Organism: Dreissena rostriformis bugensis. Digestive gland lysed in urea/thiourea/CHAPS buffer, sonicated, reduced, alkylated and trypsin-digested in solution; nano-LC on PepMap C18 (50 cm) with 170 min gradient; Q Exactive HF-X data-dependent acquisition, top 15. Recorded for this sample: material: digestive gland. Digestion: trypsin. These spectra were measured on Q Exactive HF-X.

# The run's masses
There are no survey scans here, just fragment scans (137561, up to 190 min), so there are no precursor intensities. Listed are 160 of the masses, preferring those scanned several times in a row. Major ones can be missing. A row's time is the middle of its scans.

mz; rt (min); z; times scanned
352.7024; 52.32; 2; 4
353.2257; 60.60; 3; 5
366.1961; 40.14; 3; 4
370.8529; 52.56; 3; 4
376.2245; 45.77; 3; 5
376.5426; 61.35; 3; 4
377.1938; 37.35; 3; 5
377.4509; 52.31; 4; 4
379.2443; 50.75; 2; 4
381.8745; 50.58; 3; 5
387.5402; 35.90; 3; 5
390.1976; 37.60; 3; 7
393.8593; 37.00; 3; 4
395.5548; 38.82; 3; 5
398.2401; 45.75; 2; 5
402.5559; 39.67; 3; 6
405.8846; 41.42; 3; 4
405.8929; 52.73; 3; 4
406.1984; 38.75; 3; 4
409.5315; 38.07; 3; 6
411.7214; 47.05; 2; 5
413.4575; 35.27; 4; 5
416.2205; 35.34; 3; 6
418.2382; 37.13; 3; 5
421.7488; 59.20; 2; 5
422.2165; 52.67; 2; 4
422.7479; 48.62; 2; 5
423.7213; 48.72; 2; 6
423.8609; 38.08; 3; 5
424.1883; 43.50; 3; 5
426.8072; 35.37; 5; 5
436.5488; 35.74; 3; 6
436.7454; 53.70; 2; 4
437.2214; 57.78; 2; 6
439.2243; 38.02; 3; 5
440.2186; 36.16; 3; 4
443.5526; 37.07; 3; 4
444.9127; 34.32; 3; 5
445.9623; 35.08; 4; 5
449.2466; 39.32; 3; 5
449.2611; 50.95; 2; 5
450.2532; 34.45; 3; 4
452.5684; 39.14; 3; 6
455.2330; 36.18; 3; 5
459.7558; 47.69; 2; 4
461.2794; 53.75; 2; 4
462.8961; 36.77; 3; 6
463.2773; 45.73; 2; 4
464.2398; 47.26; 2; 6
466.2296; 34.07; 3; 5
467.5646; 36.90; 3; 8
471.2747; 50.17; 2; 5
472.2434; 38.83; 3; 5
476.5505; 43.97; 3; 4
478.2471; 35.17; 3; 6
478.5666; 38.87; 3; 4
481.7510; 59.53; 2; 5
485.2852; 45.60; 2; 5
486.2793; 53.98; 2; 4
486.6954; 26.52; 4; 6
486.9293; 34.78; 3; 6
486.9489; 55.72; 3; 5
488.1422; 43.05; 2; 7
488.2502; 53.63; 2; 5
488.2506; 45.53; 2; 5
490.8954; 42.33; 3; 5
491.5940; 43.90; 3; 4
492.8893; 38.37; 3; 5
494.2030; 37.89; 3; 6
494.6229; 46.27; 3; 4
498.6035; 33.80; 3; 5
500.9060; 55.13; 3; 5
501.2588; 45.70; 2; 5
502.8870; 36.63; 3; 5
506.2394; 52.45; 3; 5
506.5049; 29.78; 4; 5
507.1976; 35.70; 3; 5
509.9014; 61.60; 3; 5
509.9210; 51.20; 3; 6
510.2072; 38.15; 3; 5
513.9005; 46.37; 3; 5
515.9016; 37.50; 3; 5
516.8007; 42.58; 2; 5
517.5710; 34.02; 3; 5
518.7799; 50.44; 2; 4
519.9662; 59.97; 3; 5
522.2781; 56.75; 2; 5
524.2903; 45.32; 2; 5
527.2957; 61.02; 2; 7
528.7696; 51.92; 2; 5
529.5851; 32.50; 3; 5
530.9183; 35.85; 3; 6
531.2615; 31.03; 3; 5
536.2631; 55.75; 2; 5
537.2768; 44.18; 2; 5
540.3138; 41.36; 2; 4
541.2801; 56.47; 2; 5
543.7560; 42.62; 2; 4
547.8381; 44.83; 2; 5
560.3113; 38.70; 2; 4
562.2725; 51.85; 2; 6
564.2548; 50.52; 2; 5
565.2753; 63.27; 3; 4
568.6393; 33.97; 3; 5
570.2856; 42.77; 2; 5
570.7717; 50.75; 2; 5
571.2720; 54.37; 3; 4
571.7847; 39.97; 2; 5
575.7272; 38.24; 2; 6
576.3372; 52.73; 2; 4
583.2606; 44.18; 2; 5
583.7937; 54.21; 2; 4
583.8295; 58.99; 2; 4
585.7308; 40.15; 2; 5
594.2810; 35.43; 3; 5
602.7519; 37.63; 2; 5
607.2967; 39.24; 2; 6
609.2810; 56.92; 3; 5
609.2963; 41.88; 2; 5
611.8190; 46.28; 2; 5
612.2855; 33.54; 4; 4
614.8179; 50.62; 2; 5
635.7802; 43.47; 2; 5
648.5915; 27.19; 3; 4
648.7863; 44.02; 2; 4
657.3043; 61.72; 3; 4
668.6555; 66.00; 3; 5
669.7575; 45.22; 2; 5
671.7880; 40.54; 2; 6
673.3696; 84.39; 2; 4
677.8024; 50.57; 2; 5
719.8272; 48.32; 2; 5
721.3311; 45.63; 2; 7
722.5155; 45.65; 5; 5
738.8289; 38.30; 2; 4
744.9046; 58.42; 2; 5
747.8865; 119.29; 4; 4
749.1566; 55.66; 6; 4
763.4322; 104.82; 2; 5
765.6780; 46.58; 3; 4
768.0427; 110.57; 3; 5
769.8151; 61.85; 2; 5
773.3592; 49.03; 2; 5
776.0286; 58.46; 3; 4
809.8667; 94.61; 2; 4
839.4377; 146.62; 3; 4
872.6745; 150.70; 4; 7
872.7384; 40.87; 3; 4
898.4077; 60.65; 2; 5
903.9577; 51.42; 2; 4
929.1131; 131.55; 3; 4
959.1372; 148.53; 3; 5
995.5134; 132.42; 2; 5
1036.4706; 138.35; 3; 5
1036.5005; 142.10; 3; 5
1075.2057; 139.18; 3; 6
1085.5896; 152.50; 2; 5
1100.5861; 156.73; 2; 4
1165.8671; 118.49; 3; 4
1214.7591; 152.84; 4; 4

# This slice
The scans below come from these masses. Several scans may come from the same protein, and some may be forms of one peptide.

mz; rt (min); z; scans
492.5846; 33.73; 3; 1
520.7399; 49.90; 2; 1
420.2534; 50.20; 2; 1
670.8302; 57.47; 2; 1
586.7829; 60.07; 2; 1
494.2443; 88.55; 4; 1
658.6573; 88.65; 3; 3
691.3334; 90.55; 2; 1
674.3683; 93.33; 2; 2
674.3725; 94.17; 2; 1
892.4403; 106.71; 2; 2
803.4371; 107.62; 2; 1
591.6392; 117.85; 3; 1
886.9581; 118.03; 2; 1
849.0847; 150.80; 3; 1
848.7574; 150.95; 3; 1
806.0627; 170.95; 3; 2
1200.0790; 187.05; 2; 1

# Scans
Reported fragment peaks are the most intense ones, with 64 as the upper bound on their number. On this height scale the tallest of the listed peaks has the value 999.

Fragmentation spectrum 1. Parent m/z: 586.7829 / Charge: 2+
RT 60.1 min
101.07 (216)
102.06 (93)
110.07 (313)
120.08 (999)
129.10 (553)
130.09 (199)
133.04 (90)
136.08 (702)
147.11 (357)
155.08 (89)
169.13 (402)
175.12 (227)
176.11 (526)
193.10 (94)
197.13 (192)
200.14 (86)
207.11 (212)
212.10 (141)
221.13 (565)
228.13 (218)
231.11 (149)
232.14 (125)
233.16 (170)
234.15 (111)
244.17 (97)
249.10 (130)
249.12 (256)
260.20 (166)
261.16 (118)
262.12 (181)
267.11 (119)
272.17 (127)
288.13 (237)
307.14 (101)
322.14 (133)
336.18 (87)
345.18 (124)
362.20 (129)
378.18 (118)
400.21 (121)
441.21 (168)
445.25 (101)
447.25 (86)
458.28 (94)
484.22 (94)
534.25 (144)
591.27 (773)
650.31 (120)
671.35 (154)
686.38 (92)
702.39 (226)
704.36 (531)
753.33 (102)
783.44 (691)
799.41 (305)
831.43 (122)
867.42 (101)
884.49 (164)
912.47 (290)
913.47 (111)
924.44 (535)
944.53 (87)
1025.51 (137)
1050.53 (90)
Matched peaks: imm(F) at 120.08, y6 at 591.27, imm(Y) at 136.08, a2 at 221.13, y1-H2O at 129.10, y9 at 924.44, y7 at 704.36, y1 at 147.11, b2 at 249.12, b3-H2O at 288.13, internal LGG at 228.13, imm(Q) at 101.07, y1-NH3 at 130.09, b2-H2O at 231.11, y5 at 534.25, internal TGY at 322.14, y3 at 362.20, y3-NH3 at 345.18, y2 at 234.15, y8 at 867.42
Possible sequences:
* FTGYLGGDQSK | firm, 99%
From: S-formylglutathione hydrolase (DPMN_143380, A0A9D4JJM2, Dreissena polymorpha)

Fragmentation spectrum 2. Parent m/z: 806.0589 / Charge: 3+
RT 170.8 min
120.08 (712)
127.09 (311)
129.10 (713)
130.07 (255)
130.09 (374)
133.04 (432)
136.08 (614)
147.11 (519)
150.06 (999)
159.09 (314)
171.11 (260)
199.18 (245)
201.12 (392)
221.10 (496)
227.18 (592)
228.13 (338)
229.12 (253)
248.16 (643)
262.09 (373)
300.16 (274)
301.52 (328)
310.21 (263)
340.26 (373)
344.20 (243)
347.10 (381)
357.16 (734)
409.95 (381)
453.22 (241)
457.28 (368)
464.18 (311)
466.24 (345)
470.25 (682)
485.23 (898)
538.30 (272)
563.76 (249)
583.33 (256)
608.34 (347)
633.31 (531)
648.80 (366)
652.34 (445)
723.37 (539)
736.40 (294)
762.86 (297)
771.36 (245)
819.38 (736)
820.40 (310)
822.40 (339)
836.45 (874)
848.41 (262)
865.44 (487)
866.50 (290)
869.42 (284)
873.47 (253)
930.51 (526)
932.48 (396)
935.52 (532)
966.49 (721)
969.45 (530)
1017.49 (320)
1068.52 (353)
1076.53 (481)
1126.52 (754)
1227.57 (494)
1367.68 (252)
Matched peaks: y9 at 1126.52, b6 at 819.38, b3 at 357.16, y8 at 966.49, y1-H2O at 129.10, imm(F) at 120.08, b4 at 470.25, y2 at 248.16, imm(Y) at 136.08, b5 at 633.31, y1 at 147.11, y10 at 1227.57, y7 at 865.44, b9 at 1076.53, a1 at 133.04, b7 at 932.48, y1-NH3 at 130.09, y5 at 608.34, imm(W) at 159.09, y6 at 736.40, internal PVL at 310.21, y7-NH3 at 848.41, y9++ at 563.76
Possible sequences:
* C[Carbamidomethyl]PVLYWLSGLTC[Carbamidomethyl]TEQNFVTK | firm, 99%
From: S-formylglutathione hydrolase (DPMN_143380, A0A9D4JJM2, Dreissena polymorpha)

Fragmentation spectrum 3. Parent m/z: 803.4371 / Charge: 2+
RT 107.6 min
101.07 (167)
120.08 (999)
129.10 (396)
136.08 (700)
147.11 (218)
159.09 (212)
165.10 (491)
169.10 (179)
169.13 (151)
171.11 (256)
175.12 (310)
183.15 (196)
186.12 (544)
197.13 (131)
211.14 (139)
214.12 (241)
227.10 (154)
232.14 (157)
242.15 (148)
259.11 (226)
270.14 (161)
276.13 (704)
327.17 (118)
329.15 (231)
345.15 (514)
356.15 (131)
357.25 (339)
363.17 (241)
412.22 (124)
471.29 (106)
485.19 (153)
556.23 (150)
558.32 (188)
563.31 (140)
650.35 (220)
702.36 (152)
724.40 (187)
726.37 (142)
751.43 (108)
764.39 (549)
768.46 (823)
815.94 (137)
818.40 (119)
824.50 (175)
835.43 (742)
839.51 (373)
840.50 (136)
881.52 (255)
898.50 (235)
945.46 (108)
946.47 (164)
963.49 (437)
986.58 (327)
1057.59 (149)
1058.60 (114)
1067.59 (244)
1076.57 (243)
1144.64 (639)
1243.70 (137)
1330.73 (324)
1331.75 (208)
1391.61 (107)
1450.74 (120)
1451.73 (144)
Matched peaks: imm(F) at 120.08, y7 at 768.46, b2 at 276.13, y11 at 1144.64, b3-H2O at 345.15, y1-H2O at 129.10, y8 at 839.51, y3 at 357.25, y9 at 986.58, y13 at 1330.73, b3 at 363.17, b2-NH3 at 259.11, y1 at 147.11, y5 at 558.32, imm(Q) at 101.07, y10 at 1057.59, y12 at 1243.70, internal PISN at 412.22, y7-NH3 at 751.43, y4 at 471.29
Possible sequences:
* FQSVSAFAPISNPIK | firm, 99%
From: S-formylglutathione hydrolase (DPMN_143380, A0A9D4JJM2, Dreissena polymorpha)
Likely co-fragmented peptide: LGETLTPEEEAYLQANSSTSLR (3+, m/z 803.73): b2 at 171.11, y1 at 175.12, y6 at 650.35, y7 at 764.39, y8 at 835.43, y9 at 963.49, y10 at 1076.57

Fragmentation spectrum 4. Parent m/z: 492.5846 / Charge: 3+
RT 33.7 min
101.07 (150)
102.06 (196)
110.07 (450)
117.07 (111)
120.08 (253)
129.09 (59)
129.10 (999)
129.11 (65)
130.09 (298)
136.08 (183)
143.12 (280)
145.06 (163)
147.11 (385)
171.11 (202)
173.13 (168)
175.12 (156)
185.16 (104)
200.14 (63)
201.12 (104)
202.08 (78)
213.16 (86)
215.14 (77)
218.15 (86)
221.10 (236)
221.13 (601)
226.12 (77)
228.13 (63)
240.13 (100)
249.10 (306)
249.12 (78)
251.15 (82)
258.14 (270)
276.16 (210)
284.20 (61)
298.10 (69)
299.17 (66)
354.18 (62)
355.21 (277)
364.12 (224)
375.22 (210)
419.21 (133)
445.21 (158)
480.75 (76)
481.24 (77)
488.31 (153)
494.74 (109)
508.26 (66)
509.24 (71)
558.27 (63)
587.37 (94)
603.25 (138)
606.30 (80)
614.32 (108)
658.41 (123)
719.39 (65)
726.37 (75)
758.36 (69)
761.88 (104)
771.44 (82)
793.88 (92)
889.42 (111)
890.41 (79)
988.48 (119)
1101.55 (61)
Matched peaks: y1-H2O at 129.10, a2 at 221.13, imm(H) at 110.07, y1 at 147.11, y1-NH3 at 130.09, y3 at 355.21, imm(F) at 120.08, imm(E) at 102.06, y10++ at 614.32, y2-NH3 at 201.12, y2 at 218.15, y5 at 606.30, b2 at 249.12, internal IEEH at 509.24, y6 at 719.39, y2-H2O at 200.14
Possible sequences:
* TFIEEHINHHAK | firm, 99%
From: S-formylglutathione hydrolase (DPMN_143380, A0A9D4JJM2, Dreissena polymorpha)

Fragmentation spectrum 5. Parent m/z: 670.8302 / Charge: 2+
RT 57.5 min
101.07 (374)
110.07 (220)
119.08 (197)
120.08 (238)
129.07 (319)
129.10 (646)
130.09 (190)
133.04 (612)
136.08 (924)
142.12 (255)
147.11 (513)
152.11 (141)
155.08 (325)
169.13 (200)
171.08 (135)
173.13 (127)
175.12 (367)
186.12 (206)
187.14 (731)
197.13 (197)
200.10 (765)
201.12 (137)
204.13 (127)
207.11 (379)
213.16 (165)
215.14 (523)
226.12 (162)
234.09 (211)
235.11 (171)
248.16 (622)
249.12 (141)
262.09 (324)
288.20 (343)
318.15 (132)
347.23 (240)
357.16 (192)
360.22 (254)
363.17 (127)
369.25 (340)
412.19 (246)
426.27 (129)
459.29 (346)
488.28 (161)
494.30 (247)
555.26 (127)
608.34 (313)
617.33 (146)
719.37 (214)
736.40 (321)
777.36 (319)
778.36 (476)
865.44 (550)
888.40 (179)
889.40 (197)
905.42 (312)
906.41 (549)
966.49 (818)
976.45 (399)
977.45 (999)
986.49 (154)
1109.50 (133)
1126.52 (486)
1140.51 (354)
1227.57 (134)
Relative to scan 2, the neutral mass is about 1075.51 Da lighter. The peaks in common include that scan's y1, y2, y5, y6, y7, y8, y9 and y10.
Matched peaks: y8 at 966.49, a2 at 187.14, y1-H2O at 129.10, y2 at 248.16, imm(C(cam)) at 133.04, y7 at 865.44, b2 at 215.14, y1 at 147.11, y9 at 1126.52, imm(Q) at 101.07, y6 at 736.40, y5 at 608.34, y4 at 494.30, y3 at 347.23, imm(F) at 120.08, y6-NH3 at 719.37, b2-H2O at 197.13, b3-H2O at 357.16, y1-NH3 at 130.09, y10 at 1227.57, y9-NH3 at 1109.50
Possible sequences:
* LTC[Carbamidomethyl]TEQNFVTK | firm, 99%
From: S-formylglutathione hydrolase (DPMN_143380, A0A9D4JJM2, Dreissena polymorpha)

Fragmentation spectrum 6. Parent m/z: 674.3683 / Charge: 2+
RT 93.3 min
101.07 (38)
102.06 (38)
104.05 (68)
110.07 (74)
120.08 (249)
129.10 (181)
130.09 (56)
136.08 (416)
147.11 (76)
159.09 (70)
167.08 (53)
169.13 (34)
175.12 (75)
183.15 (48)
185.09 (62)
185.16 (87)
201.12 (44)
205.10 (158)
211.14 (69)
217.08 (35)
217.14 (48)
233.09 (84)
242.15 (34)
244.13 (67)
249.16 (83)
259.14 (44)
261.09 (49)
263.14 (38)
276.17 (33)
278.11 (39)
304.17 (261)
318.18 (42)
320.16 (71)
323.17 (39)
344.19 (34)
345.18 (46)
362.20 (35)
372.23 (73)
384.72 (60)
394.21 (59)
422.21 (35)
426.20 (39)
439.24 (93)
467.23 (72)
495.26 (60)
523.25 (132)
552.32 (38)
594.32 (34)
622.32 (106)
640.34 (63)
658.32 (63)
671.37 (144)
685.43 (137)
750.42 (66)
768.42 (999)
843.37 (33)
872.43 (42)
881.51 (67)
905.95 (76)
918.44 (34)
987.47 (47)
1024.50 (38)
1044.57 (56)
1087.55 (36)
Matched peaks: y7 at 768.42, imm(Y) at 136.08, b3 at 304.17, imm(F) at 120.08, y1-H2O at 129.10, b2 at 205.10, y6 at 671.37, internal PPQAE at 523.25, internal PPQAEV at 622.32, a4 at 439.24, y1 at 147.11, b4 at 467.23, internal GVY at 320.16, internal IP at 211.14, y8 at 881.51, y7-H2O at 750.42, y7++ at 384.72, internal PPQA at 394.21, y9 at 1044.57, y1-NH3 at 130.09, internal IP-CO at 183.15, internal PPQ at 323.17, internal PQAE at 426.20, imm(Q) at 101.07, imm(E) at 102.06, internal VY at 263.14, a3 at 276.17
Possible sequences:
* FGVYIPPQAEVK | firm, 99%
From: S-formylglutathione hydrolase (DPMN_143380, A0A9D4JJM2, Dreissena polymorpha)

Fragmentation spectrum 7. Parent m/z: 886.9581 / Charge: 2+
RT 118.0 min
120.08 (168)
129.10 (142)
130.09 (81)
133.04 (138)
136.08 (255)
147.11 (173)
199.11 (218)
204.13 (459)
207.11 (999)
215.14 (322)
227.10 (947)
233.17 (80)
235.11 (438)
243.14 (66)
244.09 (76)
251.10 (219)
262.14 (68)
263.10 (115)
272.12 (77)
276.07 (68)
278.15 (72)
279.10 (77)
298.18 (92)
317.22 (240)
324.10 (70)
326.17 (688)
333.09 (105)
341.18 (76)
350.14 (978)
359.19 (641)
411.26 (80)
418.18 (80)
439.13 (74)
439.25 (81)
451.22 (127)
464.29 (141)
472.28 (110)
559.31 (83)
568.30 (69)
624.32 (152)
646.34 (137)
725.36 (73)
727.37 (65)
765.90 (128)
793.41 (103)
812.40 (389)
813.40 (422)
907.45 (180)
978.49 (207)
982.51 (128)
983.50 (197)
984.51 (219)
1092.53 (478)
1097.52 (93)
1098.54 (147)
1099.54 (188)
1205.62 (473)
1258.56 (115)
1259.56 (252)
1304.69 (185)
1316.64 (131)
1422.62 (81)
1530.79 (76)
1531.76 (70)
Matched peaks: internal PEV at 326.17, y3 at 359.19, y10 at 1092.53, y11 at 1205.62, a2 at 215.14, y9 at 978.49, y12 at 1304.69, y8 at 907.45, y1 at 147.11, imm(F) at 120.08, y1-H2O at 129.10, y6 at 646.34, y14++ at 765.90, b4-H2O at 451.22, y4 at 472.28, y7 at 793.41, internal SLP at 298.18, y5 at 559.31, internal LPEV at 439.25, y1-NH3 at 130.09, y3-H2O at 341.18, y14 at 1530.79, b5 at 568.30, y2 at 262.14, b2 at 243.14
Possible sequences:
* ELPEVINANFSSLPDK | firm, 99%
From: S-formylglutathione hydrolase (DPMN_143380, A0A9D4JJM2, Dreissena polymorpha)
Likely co-fragmented peptide: SFDYC[Carbamidomethyl]DGISTC[Carbamidomethyl]FLGK (2+, m/z 885.37): y2 at 204.13, b2 at 235.11, y3 at 317.22, b3 at 350.14, y4 at 464.29, y5 at 624.32, y7 at 812.40, y9 at 982.51

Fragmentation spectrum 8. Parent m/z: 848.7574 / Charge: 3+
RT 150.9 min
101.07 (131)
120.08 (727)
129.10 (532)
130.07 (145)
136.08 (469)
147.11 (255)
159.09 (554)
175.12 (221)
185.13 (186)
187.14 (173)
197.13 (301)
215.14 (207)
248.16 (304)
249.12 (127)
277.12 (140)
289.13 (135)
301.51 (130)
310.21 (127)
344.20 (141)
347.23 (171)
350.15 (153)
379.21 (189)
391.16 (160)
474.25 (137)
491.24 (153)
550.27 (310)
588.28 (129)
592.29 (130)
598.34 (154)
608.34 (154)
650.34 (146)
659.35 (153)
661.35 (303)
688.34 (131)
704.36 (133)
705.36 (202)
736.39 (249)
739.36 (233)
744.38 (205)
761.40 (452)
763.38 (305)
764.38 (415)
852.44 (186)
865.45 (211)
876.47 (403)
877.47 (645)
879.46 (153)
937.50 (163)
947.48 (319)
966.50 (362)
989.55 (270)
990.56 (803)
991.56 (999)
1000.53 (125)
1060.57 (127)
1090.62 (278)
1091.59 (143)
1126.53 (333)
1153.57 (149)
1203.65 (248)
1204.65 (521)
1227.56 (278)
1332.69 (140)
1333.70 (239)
Against scan 2, this peptide measures about 128.10 Da heavier. Recurring here: that scan's y1, y2, y5, y6, y7, y8, y9 and y10. Moved by the same mass: that scan's b4 to 598.34 (b5 here), b5 to 761.40 (b6 here), b6 to 947.48 (b7 here), b7 to 1060.57 (b8 here).
Matched peaks: imm(F) at 120.08, imm(W) at 159.09, y1-H2O at 129.10, imm(Y) at 136.08, b6 at 761.40, y8 at 966.50, y9 at 1126.53, b7 at 947.48, y2 at 248.16, y10 at 1227.56, y1 at 147.11, y6 at 736.39, y7 at 865.45, b6-NH3 at 744.38, y3 at 347.23, b5 at 598.34, y5 at 608.34, b11++ at 659.35, b11-H2O++ at 650.34, b7++ at 474.25, b2 at 289.13, imm(Q) at 101.07, internal PVL at 310.21, b8 at 1060.57
Possible sequences:
* KC[Carbamidomethyl]PVLYWLSGLTC[Carbamidomethyl]TEQNFVTK | firm, 99%
From: S-formylglutathione hydrolase (DPMN_143380, A0A9D4JJM2, Dreissena polymorpha)

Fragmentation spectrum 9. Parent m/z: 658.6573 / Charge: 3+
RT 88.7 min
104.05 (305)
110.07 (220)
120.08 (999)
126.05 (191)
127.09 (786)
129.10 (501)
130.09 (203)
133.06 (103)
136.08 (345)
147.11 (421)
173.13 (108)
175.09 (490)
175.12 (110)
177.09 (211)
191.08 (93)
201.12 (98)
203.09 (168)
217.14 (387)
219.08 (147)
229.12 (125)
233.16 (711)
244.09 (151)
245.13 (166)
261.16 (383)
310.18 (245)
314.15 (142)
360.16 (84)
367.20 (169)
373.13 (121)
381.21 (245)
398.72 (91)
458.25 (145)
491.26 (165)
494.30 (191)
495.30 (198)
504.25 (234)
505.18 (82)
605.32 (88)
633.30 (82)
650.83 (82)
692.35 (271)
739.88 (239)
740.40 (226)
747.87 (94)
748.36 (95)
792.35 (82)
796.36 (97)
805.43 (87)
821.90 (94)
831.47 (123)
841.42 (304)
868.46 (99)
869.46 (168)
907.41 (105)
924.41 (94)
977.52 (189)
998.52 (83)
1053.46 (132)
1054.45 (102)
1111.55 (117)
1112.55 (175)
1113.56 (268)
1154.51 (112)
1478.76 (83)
Matched peaks: imm(F) at 120.08, y1-H2O at 129.10, y1 at 147.11, imm(M) at 104.05, imm(H) at 110.07, y1-NH3 at 130.09, y4 at 491.26, b2 at 219.08, b3-H2O at 314.15, y8 at 831.47, y15++ isotope at 748.36, y15++ at 747.87, a2 at 191.08, y13++ at 650.83
Possible sequences:
* MSIFGHSMGGHGALVC[Carbamidomethyl]ALK via the M+1 peak | good, 90%
From: S-formylglutathione hydrolase (DPMN_143380, A0A9D4JJM2, Dreissena polymorpha)

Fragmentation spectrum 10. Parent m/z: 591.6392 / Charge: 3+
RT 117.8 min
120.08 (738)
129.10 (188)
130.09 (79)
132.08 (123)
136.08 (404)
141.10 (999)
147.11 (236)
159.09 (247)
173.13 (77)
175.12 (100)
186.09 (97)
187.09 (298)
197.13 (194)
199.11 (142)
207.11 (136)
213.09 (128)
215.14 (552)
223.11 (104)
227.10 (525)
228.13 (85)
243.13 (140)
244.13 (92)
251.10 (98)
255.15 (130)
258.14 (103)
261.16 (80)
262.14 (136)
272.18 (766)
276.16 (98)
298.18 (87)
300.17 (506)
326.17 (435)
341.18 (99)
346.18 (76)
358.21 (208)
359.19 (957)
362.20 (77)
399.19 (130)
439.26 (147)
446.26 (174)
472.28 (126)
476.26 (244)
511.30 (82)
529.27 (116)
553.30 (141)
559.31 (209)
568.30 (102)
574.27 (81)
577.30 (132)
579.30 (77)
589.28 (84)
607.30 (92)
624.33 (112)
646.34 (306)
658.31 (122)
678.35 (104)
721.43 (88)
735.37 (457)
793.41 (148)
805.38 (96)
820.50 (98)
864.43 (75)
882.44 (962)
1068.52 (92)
Same neutral mass as scan 7, at another charge and at about the same time. Recurring here: scan 7's b5, y1, y2, y3, y4, y5, y6 and y7.
Matched peaks: y3 at 359.19, imm(F) at 120.08, a2 at 215.14, internal PEV at 326.17, y6 at 646.34, y1 at 147.11, y5 at 559.31, y1-H2O at 129.10, y7 at 793.41, internal LPEV at 439.26, internal PEVIN at 553.30, b2 at 243.13, y2 at 262.14, y4 at 472.28, internal PEVINA at 624.33, b5 at 568.30, y3-H2O at 341.18, y2-H2O at 244.13, internal SLP at 298.18, y1-NH3 at 130.09
Possible sequences:
* ELPEVINANFSSLPDK | firm, 99%
From: S-formylglutathione hydrolase (DPMN_143380, A0A9D4JJM2, Dreissena polymorpha)
Likely co-fragmented peptide: LWFGTMGLEK (2+, m/z 591.30): y2 at 276.16, b2 at 300.17, y4 at 446.26, y5 at 577.30, y6 at 678.35, y7 at 735.37, y8 at 882.44, y9 at 1068.52

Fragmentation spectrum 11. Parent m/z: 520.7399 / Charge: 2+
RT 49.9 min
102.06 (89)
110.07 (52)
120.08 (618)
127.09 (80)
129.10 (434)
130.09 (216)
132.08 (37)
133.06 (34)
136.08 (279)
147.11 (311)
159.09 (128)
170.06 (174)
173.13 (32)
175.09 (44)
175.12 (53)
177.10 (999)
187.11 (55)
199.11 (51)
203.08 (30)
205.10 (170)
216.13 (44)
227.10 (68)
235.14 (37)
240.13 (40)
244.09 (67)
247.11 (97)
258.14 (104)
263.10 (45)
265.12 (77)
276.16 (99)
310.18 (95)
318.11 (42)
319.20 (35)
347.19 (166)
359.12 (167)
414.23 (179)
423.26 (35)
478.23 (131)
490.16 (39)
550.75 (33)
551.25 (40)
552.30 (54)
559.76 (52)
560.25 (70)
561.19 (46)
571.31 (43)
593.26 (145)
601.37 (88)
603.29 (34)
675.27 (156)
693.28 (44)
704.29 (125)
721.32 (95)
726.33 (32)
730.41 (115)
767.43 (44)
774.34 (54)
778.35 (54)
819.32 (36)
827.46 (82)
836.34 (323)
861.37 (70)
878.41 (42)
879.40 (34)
Matched peaks: y1-H2O at 129.10, y1 at 147.11, imm(Y) at 136.08, y1-NH3 at 130.09, imm(W) at 159.09, imm(E) at 102.06, y3 at 319.20, y6 at 726.33
Possible sequences:
* WQEYDATK | speculative, 35%
From: a variant or close relative of S-formylglutathione hydrolase (DPMN_143380, A0A9D4JJM2, Dreissena polymorpha), if the peptide is right

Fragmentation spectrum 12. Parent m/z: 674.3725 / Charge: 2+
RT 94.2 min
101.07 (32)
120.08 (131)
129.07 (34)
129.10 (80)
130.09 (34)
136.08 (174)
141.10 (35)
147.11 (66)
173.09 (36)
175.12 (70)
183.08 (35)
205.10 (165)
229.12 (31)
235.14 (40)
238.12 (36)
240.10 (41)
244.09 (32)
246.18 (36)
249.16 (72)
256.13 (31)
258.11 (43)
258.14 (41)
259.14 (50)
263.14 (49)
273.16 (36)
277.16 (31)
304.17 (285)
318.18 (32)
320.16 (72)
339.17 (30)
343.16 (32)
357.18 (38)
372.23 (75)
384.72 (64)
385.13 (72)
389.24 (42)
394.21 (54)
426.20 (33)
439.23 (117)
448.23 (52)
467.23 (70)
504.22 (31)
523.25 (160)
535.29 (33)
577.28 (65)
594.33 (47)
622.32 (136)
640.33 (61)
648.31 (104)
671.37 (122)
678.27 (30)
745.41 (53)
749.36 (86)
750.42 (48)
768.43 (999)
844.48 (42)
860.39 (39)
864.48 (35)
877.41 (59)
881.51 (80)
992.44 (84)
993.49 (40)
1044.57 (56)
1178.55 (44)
The same precursor as scan 6. Recurring here: scan 6's b3, b4, y1, y6, y7, y7++, y8 and y9.
Matched peaks: y7 at 768.43, b3 at 304.17, imm(Y) at 136.08, b2 at 205.10, internal PPQAE at 523.25, internal PPQAEV at 622.32, imm(F) at 120.08, y6 at 671.37, a4 at 439.23, y8 at 881.51, y1-H2O at 129.10, internal GVY at 320.16, internal YI-CO at 249.16, b4 at 467.23, y1 at 147.11, y7++ at 384.72, y9 at 1044.57, internal PPQA at 394.21, internal VY at 263.14, y7-H2O at 750.42, internal VY-CO at 235.14, y2 at 246.18, y8-NH3 at 864.48, y1-NH3 at 130.09, internal PQAE at 426.20, imm(Q) at 101.07, internal YI at 277.16, internal EV at 229.12
Possible sequences:
* FGVYIPPQAEVK | good, 90%
From: S-formylglutathione hydrolase (DPMN_143380, A0A9D4JJM2, Dreissena polymorpha)

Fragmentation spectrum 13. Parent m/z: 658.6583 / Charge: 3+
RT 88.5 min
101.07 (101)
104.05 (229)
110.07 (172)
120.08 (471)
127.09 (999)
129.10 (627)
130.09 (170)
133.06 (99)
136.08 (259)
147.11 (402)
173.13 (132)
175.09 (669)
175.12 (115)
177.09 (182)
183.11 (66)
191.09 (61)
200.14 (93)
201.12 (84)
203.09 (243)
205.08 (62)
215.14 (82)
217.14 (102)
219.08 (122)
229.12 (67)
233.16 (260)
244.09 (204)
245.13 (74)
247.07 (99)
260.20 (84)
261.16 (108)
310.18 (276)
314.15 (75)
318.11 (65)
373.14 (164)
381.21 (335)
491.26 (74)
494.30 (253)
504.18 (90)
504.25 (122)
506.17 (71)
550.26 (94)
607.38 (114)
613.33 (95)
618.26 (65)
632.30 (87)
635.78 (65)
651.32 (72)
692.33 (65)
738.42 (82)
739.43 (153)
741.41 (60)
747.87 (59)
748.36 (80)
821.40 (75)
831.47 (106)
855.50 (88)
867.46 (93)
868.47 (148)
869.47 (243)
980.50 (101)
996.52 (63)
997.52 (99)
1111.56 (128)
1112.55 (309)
Matched peaks: y1-H2O at 129.10, imm(F) at 120.08, y1 at 147.11, imm(M) at 104.05, imm(H) at 110.07, y1-NH3 at 130.09, b2 at 219.08, y8 at 831.47, y2 at 260.20, y16++ at 821.40, b3-H2O at 314.15, y4 at 491.26, b13++ at 635.78, b14++ at 692.33, a2 at 191.09, y15++ at 747.87
Possible sequences:
* MSIFGHSMGGHGALVC[Carbamidomethyl]ALK via the M+1 peak | firm, 99%
From: S-formylglutathione hydrolase (DPMN_143380, A0A9D4JJM2, Dreissena polymorpha)

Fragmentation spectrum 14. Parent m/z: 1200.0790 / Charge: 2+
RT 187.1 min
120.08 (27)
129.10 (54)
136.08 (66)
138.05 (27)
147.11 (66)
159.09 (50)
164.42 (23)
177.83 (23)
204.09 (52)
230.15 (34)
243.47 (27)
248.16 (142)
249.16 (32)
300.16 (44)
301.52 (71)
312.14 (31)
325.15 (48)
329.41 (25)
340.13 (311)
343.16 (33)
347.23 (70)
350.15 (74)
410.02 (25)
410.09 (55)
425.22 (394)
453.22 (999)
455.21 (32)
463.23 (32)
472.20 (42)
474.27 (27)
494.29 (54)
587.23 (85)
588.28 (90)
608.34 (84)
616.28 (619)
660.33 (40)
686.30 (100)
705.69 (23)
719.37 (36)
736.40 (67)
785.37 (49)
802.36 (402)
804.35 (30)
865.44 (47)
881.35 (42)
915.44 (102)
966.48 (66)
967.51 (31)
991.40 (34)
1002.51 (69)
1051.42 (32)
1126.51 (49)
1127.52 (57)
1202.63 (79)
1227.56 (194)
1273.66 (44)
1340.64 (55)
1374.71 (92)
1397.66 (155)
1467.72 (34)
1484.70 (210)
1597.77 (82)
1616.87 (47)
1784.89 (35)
Against scan 2, this peptide measures about 17.01 Da lighter. The peaks in common include that scan's y1, y2, y5, y6, y7, y8, y9 and y10. Moved by the same mass: scan 2's b6 to 802.36.
Matched peaks: b4 at 453.22, b5 at 616.28, b6 at 802.36, a4 at 425.22, b3 at 340.13, y13 at 1484.70, y10 at 1227.56, y12 at 1397.66, y2 at 248.16, b7 at 915.44, a5 at 588.28, y5 at 608.34, y14 at 1597.77, internal YW at 350.15, y3 at 347.23, y6 at 736.40, y8 at 966.48, y1 at 147.11, imm(Y) at 136.08, y9 isotope at 1127.52, y11 at 1340.64, y4 at 494.29, y1-H2O at 129.10, imm(W) at 159.09, y9 at 1126.51, y7 at 865.44, y6-NH3 at 719.37, y2-H2O at 230.15, internal LYW at 463.23, a3 at 312.14, imm(F) at 120.08
Possible sequences:
* C[Pyro-carbamidomethyl]PVLYWLSGLTC[Carbamidomethyl]TEQNFVTK | fair, 70%
From: S-formylglutathione hydrolase (DPMN_143380, A0A9D4JJM2, Dreissena polymorpha), if the peptide is right

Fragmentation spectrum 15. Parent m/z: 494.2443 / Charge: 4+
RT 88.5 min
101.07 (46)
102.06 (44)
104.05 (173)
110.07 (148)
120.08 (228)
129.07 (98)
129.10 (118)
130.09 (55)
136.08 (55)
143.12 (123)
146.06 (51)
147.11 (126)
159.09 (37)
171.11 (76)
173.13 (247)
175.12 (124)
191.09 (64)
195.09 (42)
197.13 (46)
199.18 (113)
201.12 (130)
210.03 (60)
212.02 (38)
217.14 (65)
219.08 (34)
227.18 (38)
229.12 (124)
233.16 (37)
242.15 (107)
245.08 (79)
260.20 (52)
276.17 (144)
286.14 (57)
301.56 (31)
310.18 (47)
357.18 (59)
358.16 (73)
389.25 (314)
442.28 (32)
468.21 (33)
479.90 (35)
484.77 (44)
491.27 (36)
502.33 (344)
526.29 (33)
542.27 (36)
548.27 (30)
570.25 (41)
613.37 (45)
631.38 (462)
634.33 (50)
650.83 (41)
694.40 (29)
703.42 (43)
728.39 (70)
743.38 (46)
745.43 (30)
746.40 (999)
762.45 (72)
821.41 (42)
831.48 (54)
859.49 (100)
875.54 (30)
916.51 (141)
Matched peaks: imm(F) at 120.08, imm(M) at 104.05, imm(H) at 110.07, y1 at 147.11, y1-H2O at 129.10, a2 at 191.09, y1-NH3 at 130.09, y8 at 831.48, y2 at 260.20, y9++ at 484.77, y6 at 703.42, y16++ at 821.41, y13++ at 650.83, y4 at 491.27, y14+++ at 479.90, b2 at 219.08
Possible sequences:
* MSIFGHSMGGHGALVC[Carbamidomethyl]ALK via the M+1 peak | firm, 98%
From: S-formylglutathione hydrolase (DPMN_143380, A0A9D4JJM2, Dreissena polymorpha)

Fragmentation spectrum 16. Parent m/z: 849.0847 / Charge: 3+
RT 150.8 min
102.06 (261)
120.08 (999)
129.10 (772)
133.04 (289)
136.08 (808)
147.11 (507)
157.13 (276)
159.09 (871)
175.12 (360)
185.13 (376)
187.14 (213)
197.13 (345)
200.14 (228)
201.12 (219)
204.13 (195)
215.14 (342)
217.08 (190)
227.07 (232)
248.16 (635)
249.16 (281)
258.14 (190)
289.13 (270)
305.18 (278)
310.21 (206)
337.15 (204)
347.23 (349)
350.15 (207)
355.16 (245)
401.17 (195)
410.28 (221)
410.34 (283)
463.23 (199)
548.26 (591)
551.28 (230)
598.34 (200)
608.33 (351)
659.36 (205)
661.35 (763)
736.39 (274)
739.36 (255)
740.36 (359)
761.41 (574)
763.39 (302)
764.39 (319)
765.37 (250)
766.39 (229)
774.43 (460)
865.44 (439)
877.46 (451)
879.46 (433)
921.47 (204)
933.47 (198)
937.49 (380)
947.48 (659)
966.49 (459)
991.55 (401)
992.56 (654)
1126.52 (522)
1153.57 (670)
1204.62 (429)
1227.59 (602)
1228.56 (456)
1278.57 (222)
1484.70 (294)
Matched peaks: imm(F) at 120.08, imm(W) at 159.09, imm(Y) at 136.08, y1-H2O at 129.10, b7 at 947.48, y2 at 248.16, y10 at 1227.59, b6 at 761.41, y9 at 1126.52, y1 at 147.11, y8 at 966.49, y7 at 865.44, b10 at 1204.62, y5 at 608.33, y3 at 347.23, y13 at 1484.70, imm(C(cam)) at 133.04, y6 at 736.39, b2 at 289.13, imm(E) at 102.06, internal PVL at 310.21, b11++ at 659.36, b5 at 598.34, internal LYW at 463.23, internal LSG at 258.14
Possible sequences:
* KC[Carbamidomethyl]PVLYWLSGLTC[Carbamidomethyl]TEQNFVTK via the M+1 peak | good, 90%
From: S-formylglutathione hydrolase (DPMN_143380, A0A9D4JJM2, Dreissena polymorpha)

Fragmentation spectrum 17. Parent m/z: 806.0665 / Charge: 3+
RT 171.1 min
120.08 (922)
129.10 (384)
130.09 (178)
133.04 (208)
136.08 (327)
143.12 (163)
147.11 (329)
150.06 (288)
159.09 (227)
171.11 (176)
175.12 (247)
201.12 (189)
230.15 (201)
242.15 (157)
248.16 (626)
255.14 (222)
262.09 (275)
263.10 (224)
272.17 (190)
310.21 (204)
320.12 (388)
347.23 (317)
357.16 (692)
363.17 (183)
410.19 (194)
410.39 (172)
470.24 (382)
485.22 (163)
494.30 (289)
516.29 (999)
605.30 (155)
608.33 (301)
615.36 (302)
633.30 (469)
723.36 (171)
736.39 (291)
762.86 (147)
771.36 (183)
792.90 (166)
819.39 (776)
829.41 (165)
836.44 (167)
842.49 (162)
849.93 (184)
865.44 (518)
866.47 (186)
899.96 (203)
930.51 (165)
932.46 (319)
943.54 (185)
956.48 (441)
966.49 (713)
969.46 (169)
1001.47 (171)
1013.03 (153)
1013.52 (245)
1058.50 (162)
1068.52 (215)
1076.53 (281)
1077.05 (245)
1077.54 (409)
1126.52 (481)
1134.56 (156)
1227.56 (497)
Same precursor as scan 2 and at about the same time. Shared peaks include scan 2's y1, y2, y5, y6, y7, y8, y9 and y10.
Matched peaks: imm(F) at 120.08, b6 at 819.39, y8 at 966.49, b3 at 357.16, y2 at 248.16, y7 at 865.44, y10 at 1227.56, y9 at 1126.52, b5 at 633.30, y1-H2O at 129.10, b4 at 470.24, y1 at 147.11, imm(Y) at 136.08, b7 at 932.46, y3 at 347.23, y5 at 608.33, y6 at 736.39, y4 at 494.30, b9 at 1076.53, internal TC[Carbamidomethyl] at 262.09, imm(W) at 159.09, a1 at 133.04, internal PVL at 310.21, y2-H2O at 230.15, internal LS at 201.12, y1-NH3 at 130.09, internal GL at 171.11, internal GL-CO at 143.12, b9-H2O at 1058.50
Possible sequences:
* C[Carbamidomethyl]PVLYWLSGLTC[Carbamidomethyl]TEQNFVTK | good, 90%
From: S-formylglutathione hydrolase (DPMN_143380, A0A9D4JJM2, Dreissena polymorpha)

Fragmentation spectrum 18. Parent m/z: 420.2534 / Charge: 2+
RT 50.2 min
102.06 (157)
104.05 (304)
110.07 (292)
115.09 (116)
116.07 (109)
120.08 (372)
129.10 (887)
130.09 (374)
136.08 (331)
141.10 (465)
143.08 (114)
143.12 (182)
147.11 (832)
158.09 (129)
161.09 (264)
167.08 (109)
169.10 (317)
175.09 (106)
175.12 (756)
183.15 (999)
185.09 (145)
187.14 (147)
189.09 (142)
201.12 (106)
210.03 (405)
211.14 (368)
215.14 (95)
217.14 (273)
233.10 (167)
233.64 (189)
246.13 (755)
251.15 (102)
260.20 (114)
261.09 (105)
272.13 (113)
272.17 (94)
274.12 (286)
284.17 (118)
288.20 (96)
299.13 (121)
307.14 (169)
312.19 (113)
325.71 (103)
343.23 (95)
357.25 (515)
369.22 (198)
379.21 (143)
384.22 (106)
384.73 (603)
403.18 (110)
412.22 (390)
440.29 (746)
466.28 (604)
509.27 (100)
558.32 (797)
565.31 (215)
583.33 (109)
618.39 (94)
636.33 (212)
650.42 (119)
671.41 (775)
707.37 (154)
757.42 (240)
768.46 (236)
Relative to scan 3, this peptide measures about 766.37 Da lighter. The peaks in common include scan 3's y1, y3, y5 and y7.
Matched peaks: y1-H2O at 129.10, y1 at 147.11, y5 at 558.32, y6 at 671.41, y7++ at 384.73, y3 at 357.25, a2 at 141.10, internal PISN at 412.22, y1-NH3 at 130.09, b2 at 169.10, y7 at 768.46, internal SNP at 299.13, y2 at 260.20
Possible sequences:
* APISNPIK | firm, 99%
From: S-formylglutathione hydrolase (DPMN_143380, A0A9D4JJM2, Dreissena polymorpha)

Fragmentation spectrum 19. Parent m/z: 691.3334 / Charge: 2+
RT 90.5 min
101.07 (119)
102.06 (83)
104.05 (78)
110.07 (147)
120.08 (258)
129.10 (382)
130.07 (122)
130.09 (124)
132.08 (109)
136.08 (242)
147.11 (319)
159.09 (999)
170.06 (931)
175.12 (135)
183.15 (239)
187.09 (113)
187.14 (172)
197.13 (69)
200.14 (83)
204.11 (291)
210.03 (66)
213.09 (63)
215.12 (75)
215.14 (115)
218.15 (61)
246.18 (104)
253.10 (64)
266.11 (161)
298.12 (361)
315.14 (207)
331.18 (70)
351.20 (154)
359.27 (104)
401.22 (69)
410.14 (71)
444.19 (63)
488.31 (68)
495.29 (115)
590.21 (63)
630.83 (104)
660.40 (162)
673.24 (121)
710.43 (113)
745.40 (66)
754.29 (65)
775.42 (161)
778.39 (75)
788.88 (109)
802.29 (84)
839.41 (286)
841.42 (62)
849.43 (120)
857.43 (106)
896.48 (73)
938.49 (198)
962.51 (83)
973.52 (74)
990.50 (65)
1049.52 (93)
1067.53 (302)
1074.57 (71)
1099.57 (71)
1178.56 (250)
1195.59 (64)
Matched peaks: imm(W) at 159.09, y1-H2O at 129.10, b2-NH3 at 298.12, y1 at 147.11, y9 at 1067.53, y10-NH3 at 1178.56, imm(Y) at 136.08, b2 at 315.14, y8 at 938.49, y6 at 660.40, y7 at 775.42, y1-NH3 at 130.09, imm(Q) at 101.07, y3 at 359.27, y2 at 246.18, y9-H2O at 1049.52, imm(E) at 102.06, y4 at 488.31, y10 at 1195.59, b3 at 444.19
Possible sequences:
* WQEYDATELVK | firm, 99%
From: S-formylglutathione hydrolase (DPMN_143380, A0A9D4JJM2, Dreissena polymorpha)

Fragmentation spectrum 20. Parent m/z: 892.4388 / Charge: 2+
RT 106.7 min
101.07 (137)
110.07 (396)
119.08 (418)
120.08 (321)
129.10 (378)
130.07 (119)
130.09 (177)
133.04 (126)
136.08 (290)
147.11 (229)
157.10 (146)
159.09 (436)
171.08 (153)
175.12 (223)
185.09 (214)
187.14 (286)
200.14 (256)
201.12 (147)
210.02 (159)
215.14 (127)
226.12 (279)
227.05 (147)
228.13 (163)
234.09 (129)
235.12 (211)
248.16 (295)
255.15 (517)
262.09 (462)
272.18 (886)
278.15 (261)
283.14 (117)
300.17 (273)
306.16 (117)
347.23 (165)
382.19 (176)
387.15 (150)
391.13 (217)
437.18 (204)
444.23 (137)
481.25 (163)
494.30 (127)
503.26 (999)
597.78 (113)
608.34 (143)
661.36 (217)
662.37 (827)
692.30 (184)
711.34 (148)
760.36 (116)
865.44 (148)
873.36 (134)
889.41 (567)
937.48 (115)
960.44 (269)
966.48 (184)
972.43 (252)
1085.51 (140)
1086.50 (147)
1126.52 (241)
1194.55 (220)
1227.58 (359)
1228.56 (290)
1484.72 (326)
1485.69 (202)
Relative to scan 5, this peptide measures about 443.22 Da heavier. Recurring here: scan 5's y2, y3, y4, y5, y7, y8, y9 and y10.
Matched peaks: a2 at 272.18, imm(W) at 159.09, y1-H2O at 129.10, y10 at 1227.58, y13 at 1484.72, imm(F) at 120.08, y2 at 248.16, b2 at 300.17, y9 at 1126.52, y1 at 147.11, internal C[Carbamidomethyl]TE at 391.13, y8 at 966.48, y1-NH3 at 130.09, y3 at 347.23, y7 at 865.44, y5 at 608.34, b4 at 444.23, imm(Q) at 101.07, y4 at 494.30, imm(C(cam)) at 133.04
Possible sequences:
* WLSGLTC[Carbamidomethyl]TEQNFVTK | firm, 99%
From: S-formylglutathione hydrolase (DPMN_143380, A0A9D4JJM2, Dreissena polymorpha)

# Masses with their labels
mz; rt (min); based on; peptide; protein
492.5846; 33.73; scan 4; TFIEEHINHHAK; S-formylglutathione hydrolase (A0A9D4JJM2)
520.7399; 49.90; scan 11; WQEYDATK (only a guess); a variant or close relative of S-formylglutathione hydrolase (A0A9D4JJM2), if the peptide is right
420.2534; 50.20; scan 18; APISNPIK; S-formylglutathione hydrolase (A0A9D4JJM2)
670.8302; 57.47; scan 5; LTC[Carbamidomethyl]TEQNFVTK; S-formylglutathione hydrolase (A0A9D4JJM2)
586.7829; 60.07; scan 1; FTGYLGGDQSK; S-formylglutathione hydrolase (A0A9D4JJM2)
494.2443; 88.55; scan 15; MSIFGHSMGGHGALVC[Carbamidomethyl]ALK via the M+1 peak; S-formylglutathione hydrolase (A0A9D4JJM2)
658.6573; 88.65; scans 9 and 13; MSIFGHSMGGHGALVC[Carbamidomethyl]ALK via the M+1 peak; S-formylglutathione hydrolase (A0A9D4JJM2)
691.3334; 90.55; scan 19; WQEYDATELVK; S-formylglutathione hydrolase (A0A9D4JJM2)
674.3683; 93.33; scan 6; FGVYIPPQAEVK; S-formylglutathione hydrolase (A0A9D4JJM2)
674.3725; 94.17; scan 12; FGVYIPPQAEVK; S-formylglutathione hydrolase (A0A9D4JJM2)
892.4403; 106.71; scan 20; WLSGLTC[Carbamidomethyl]TEQNFVTK; S-formylglutathione hydrolase (A0A9D4JJM2)
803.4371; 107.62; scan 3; FQSVSAFAPISNPIK; S-formylglutathione hydrolase (A0A9D4JJM2)
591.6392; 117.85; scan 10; ELPEVINANFSSLPDK; S-formylglutathione hydrolase (A0A9D4JJM2)
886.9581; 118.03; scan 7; ELPEVINANFSSLPDK; S-formylglutathione hydrolase (A0A9D4JJM2)
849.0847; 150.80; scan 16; KC[Carbamidomethyl]PVLYWLSGLTC[Carbamidomethyl]TEQNFVTK via the M+1 peak; S-formylglutathione hydrolase (A0A9D4JJM2)
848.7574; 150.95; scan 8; KC[Carbamidomethyl]PVLYWLSGLTC[Carbamidomethyl]TEQNFVTK; S-formylglutathione hydrolase (A0A9D4JJM2)
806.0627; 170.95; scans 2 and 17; C[Carbamidomethyl]PVLYWLSGLTC[Carbamidomethyl]TEQNFVTK; S-formylglutathione hydrolase (A0A9D4JJM2)
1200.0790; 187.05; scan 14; C[Pyro-carbamidomethyl]PVLYWLSGLTC[Carbamidomethyl]TEQNFVTK (uncertain); S-formylglutathione hydrolase (A0A9D4JJM2), if the peptide is right

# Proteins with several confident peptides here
- Scans 1, 2, 3, 4, 5, 6, 7, 8, 9, 10, 12, 13, 15, 16, 17, 18, 19 and 20: 12 peptides of S-formylglutathione hydrolase (DPMN_143380, A0A9D4JJM2, Dreissena polymorpha). These scans cover residues 62-94, 157-191, 196-210, 218-239 and 297-308 of its 312 residues. Scans 11 and 14 may belong here too.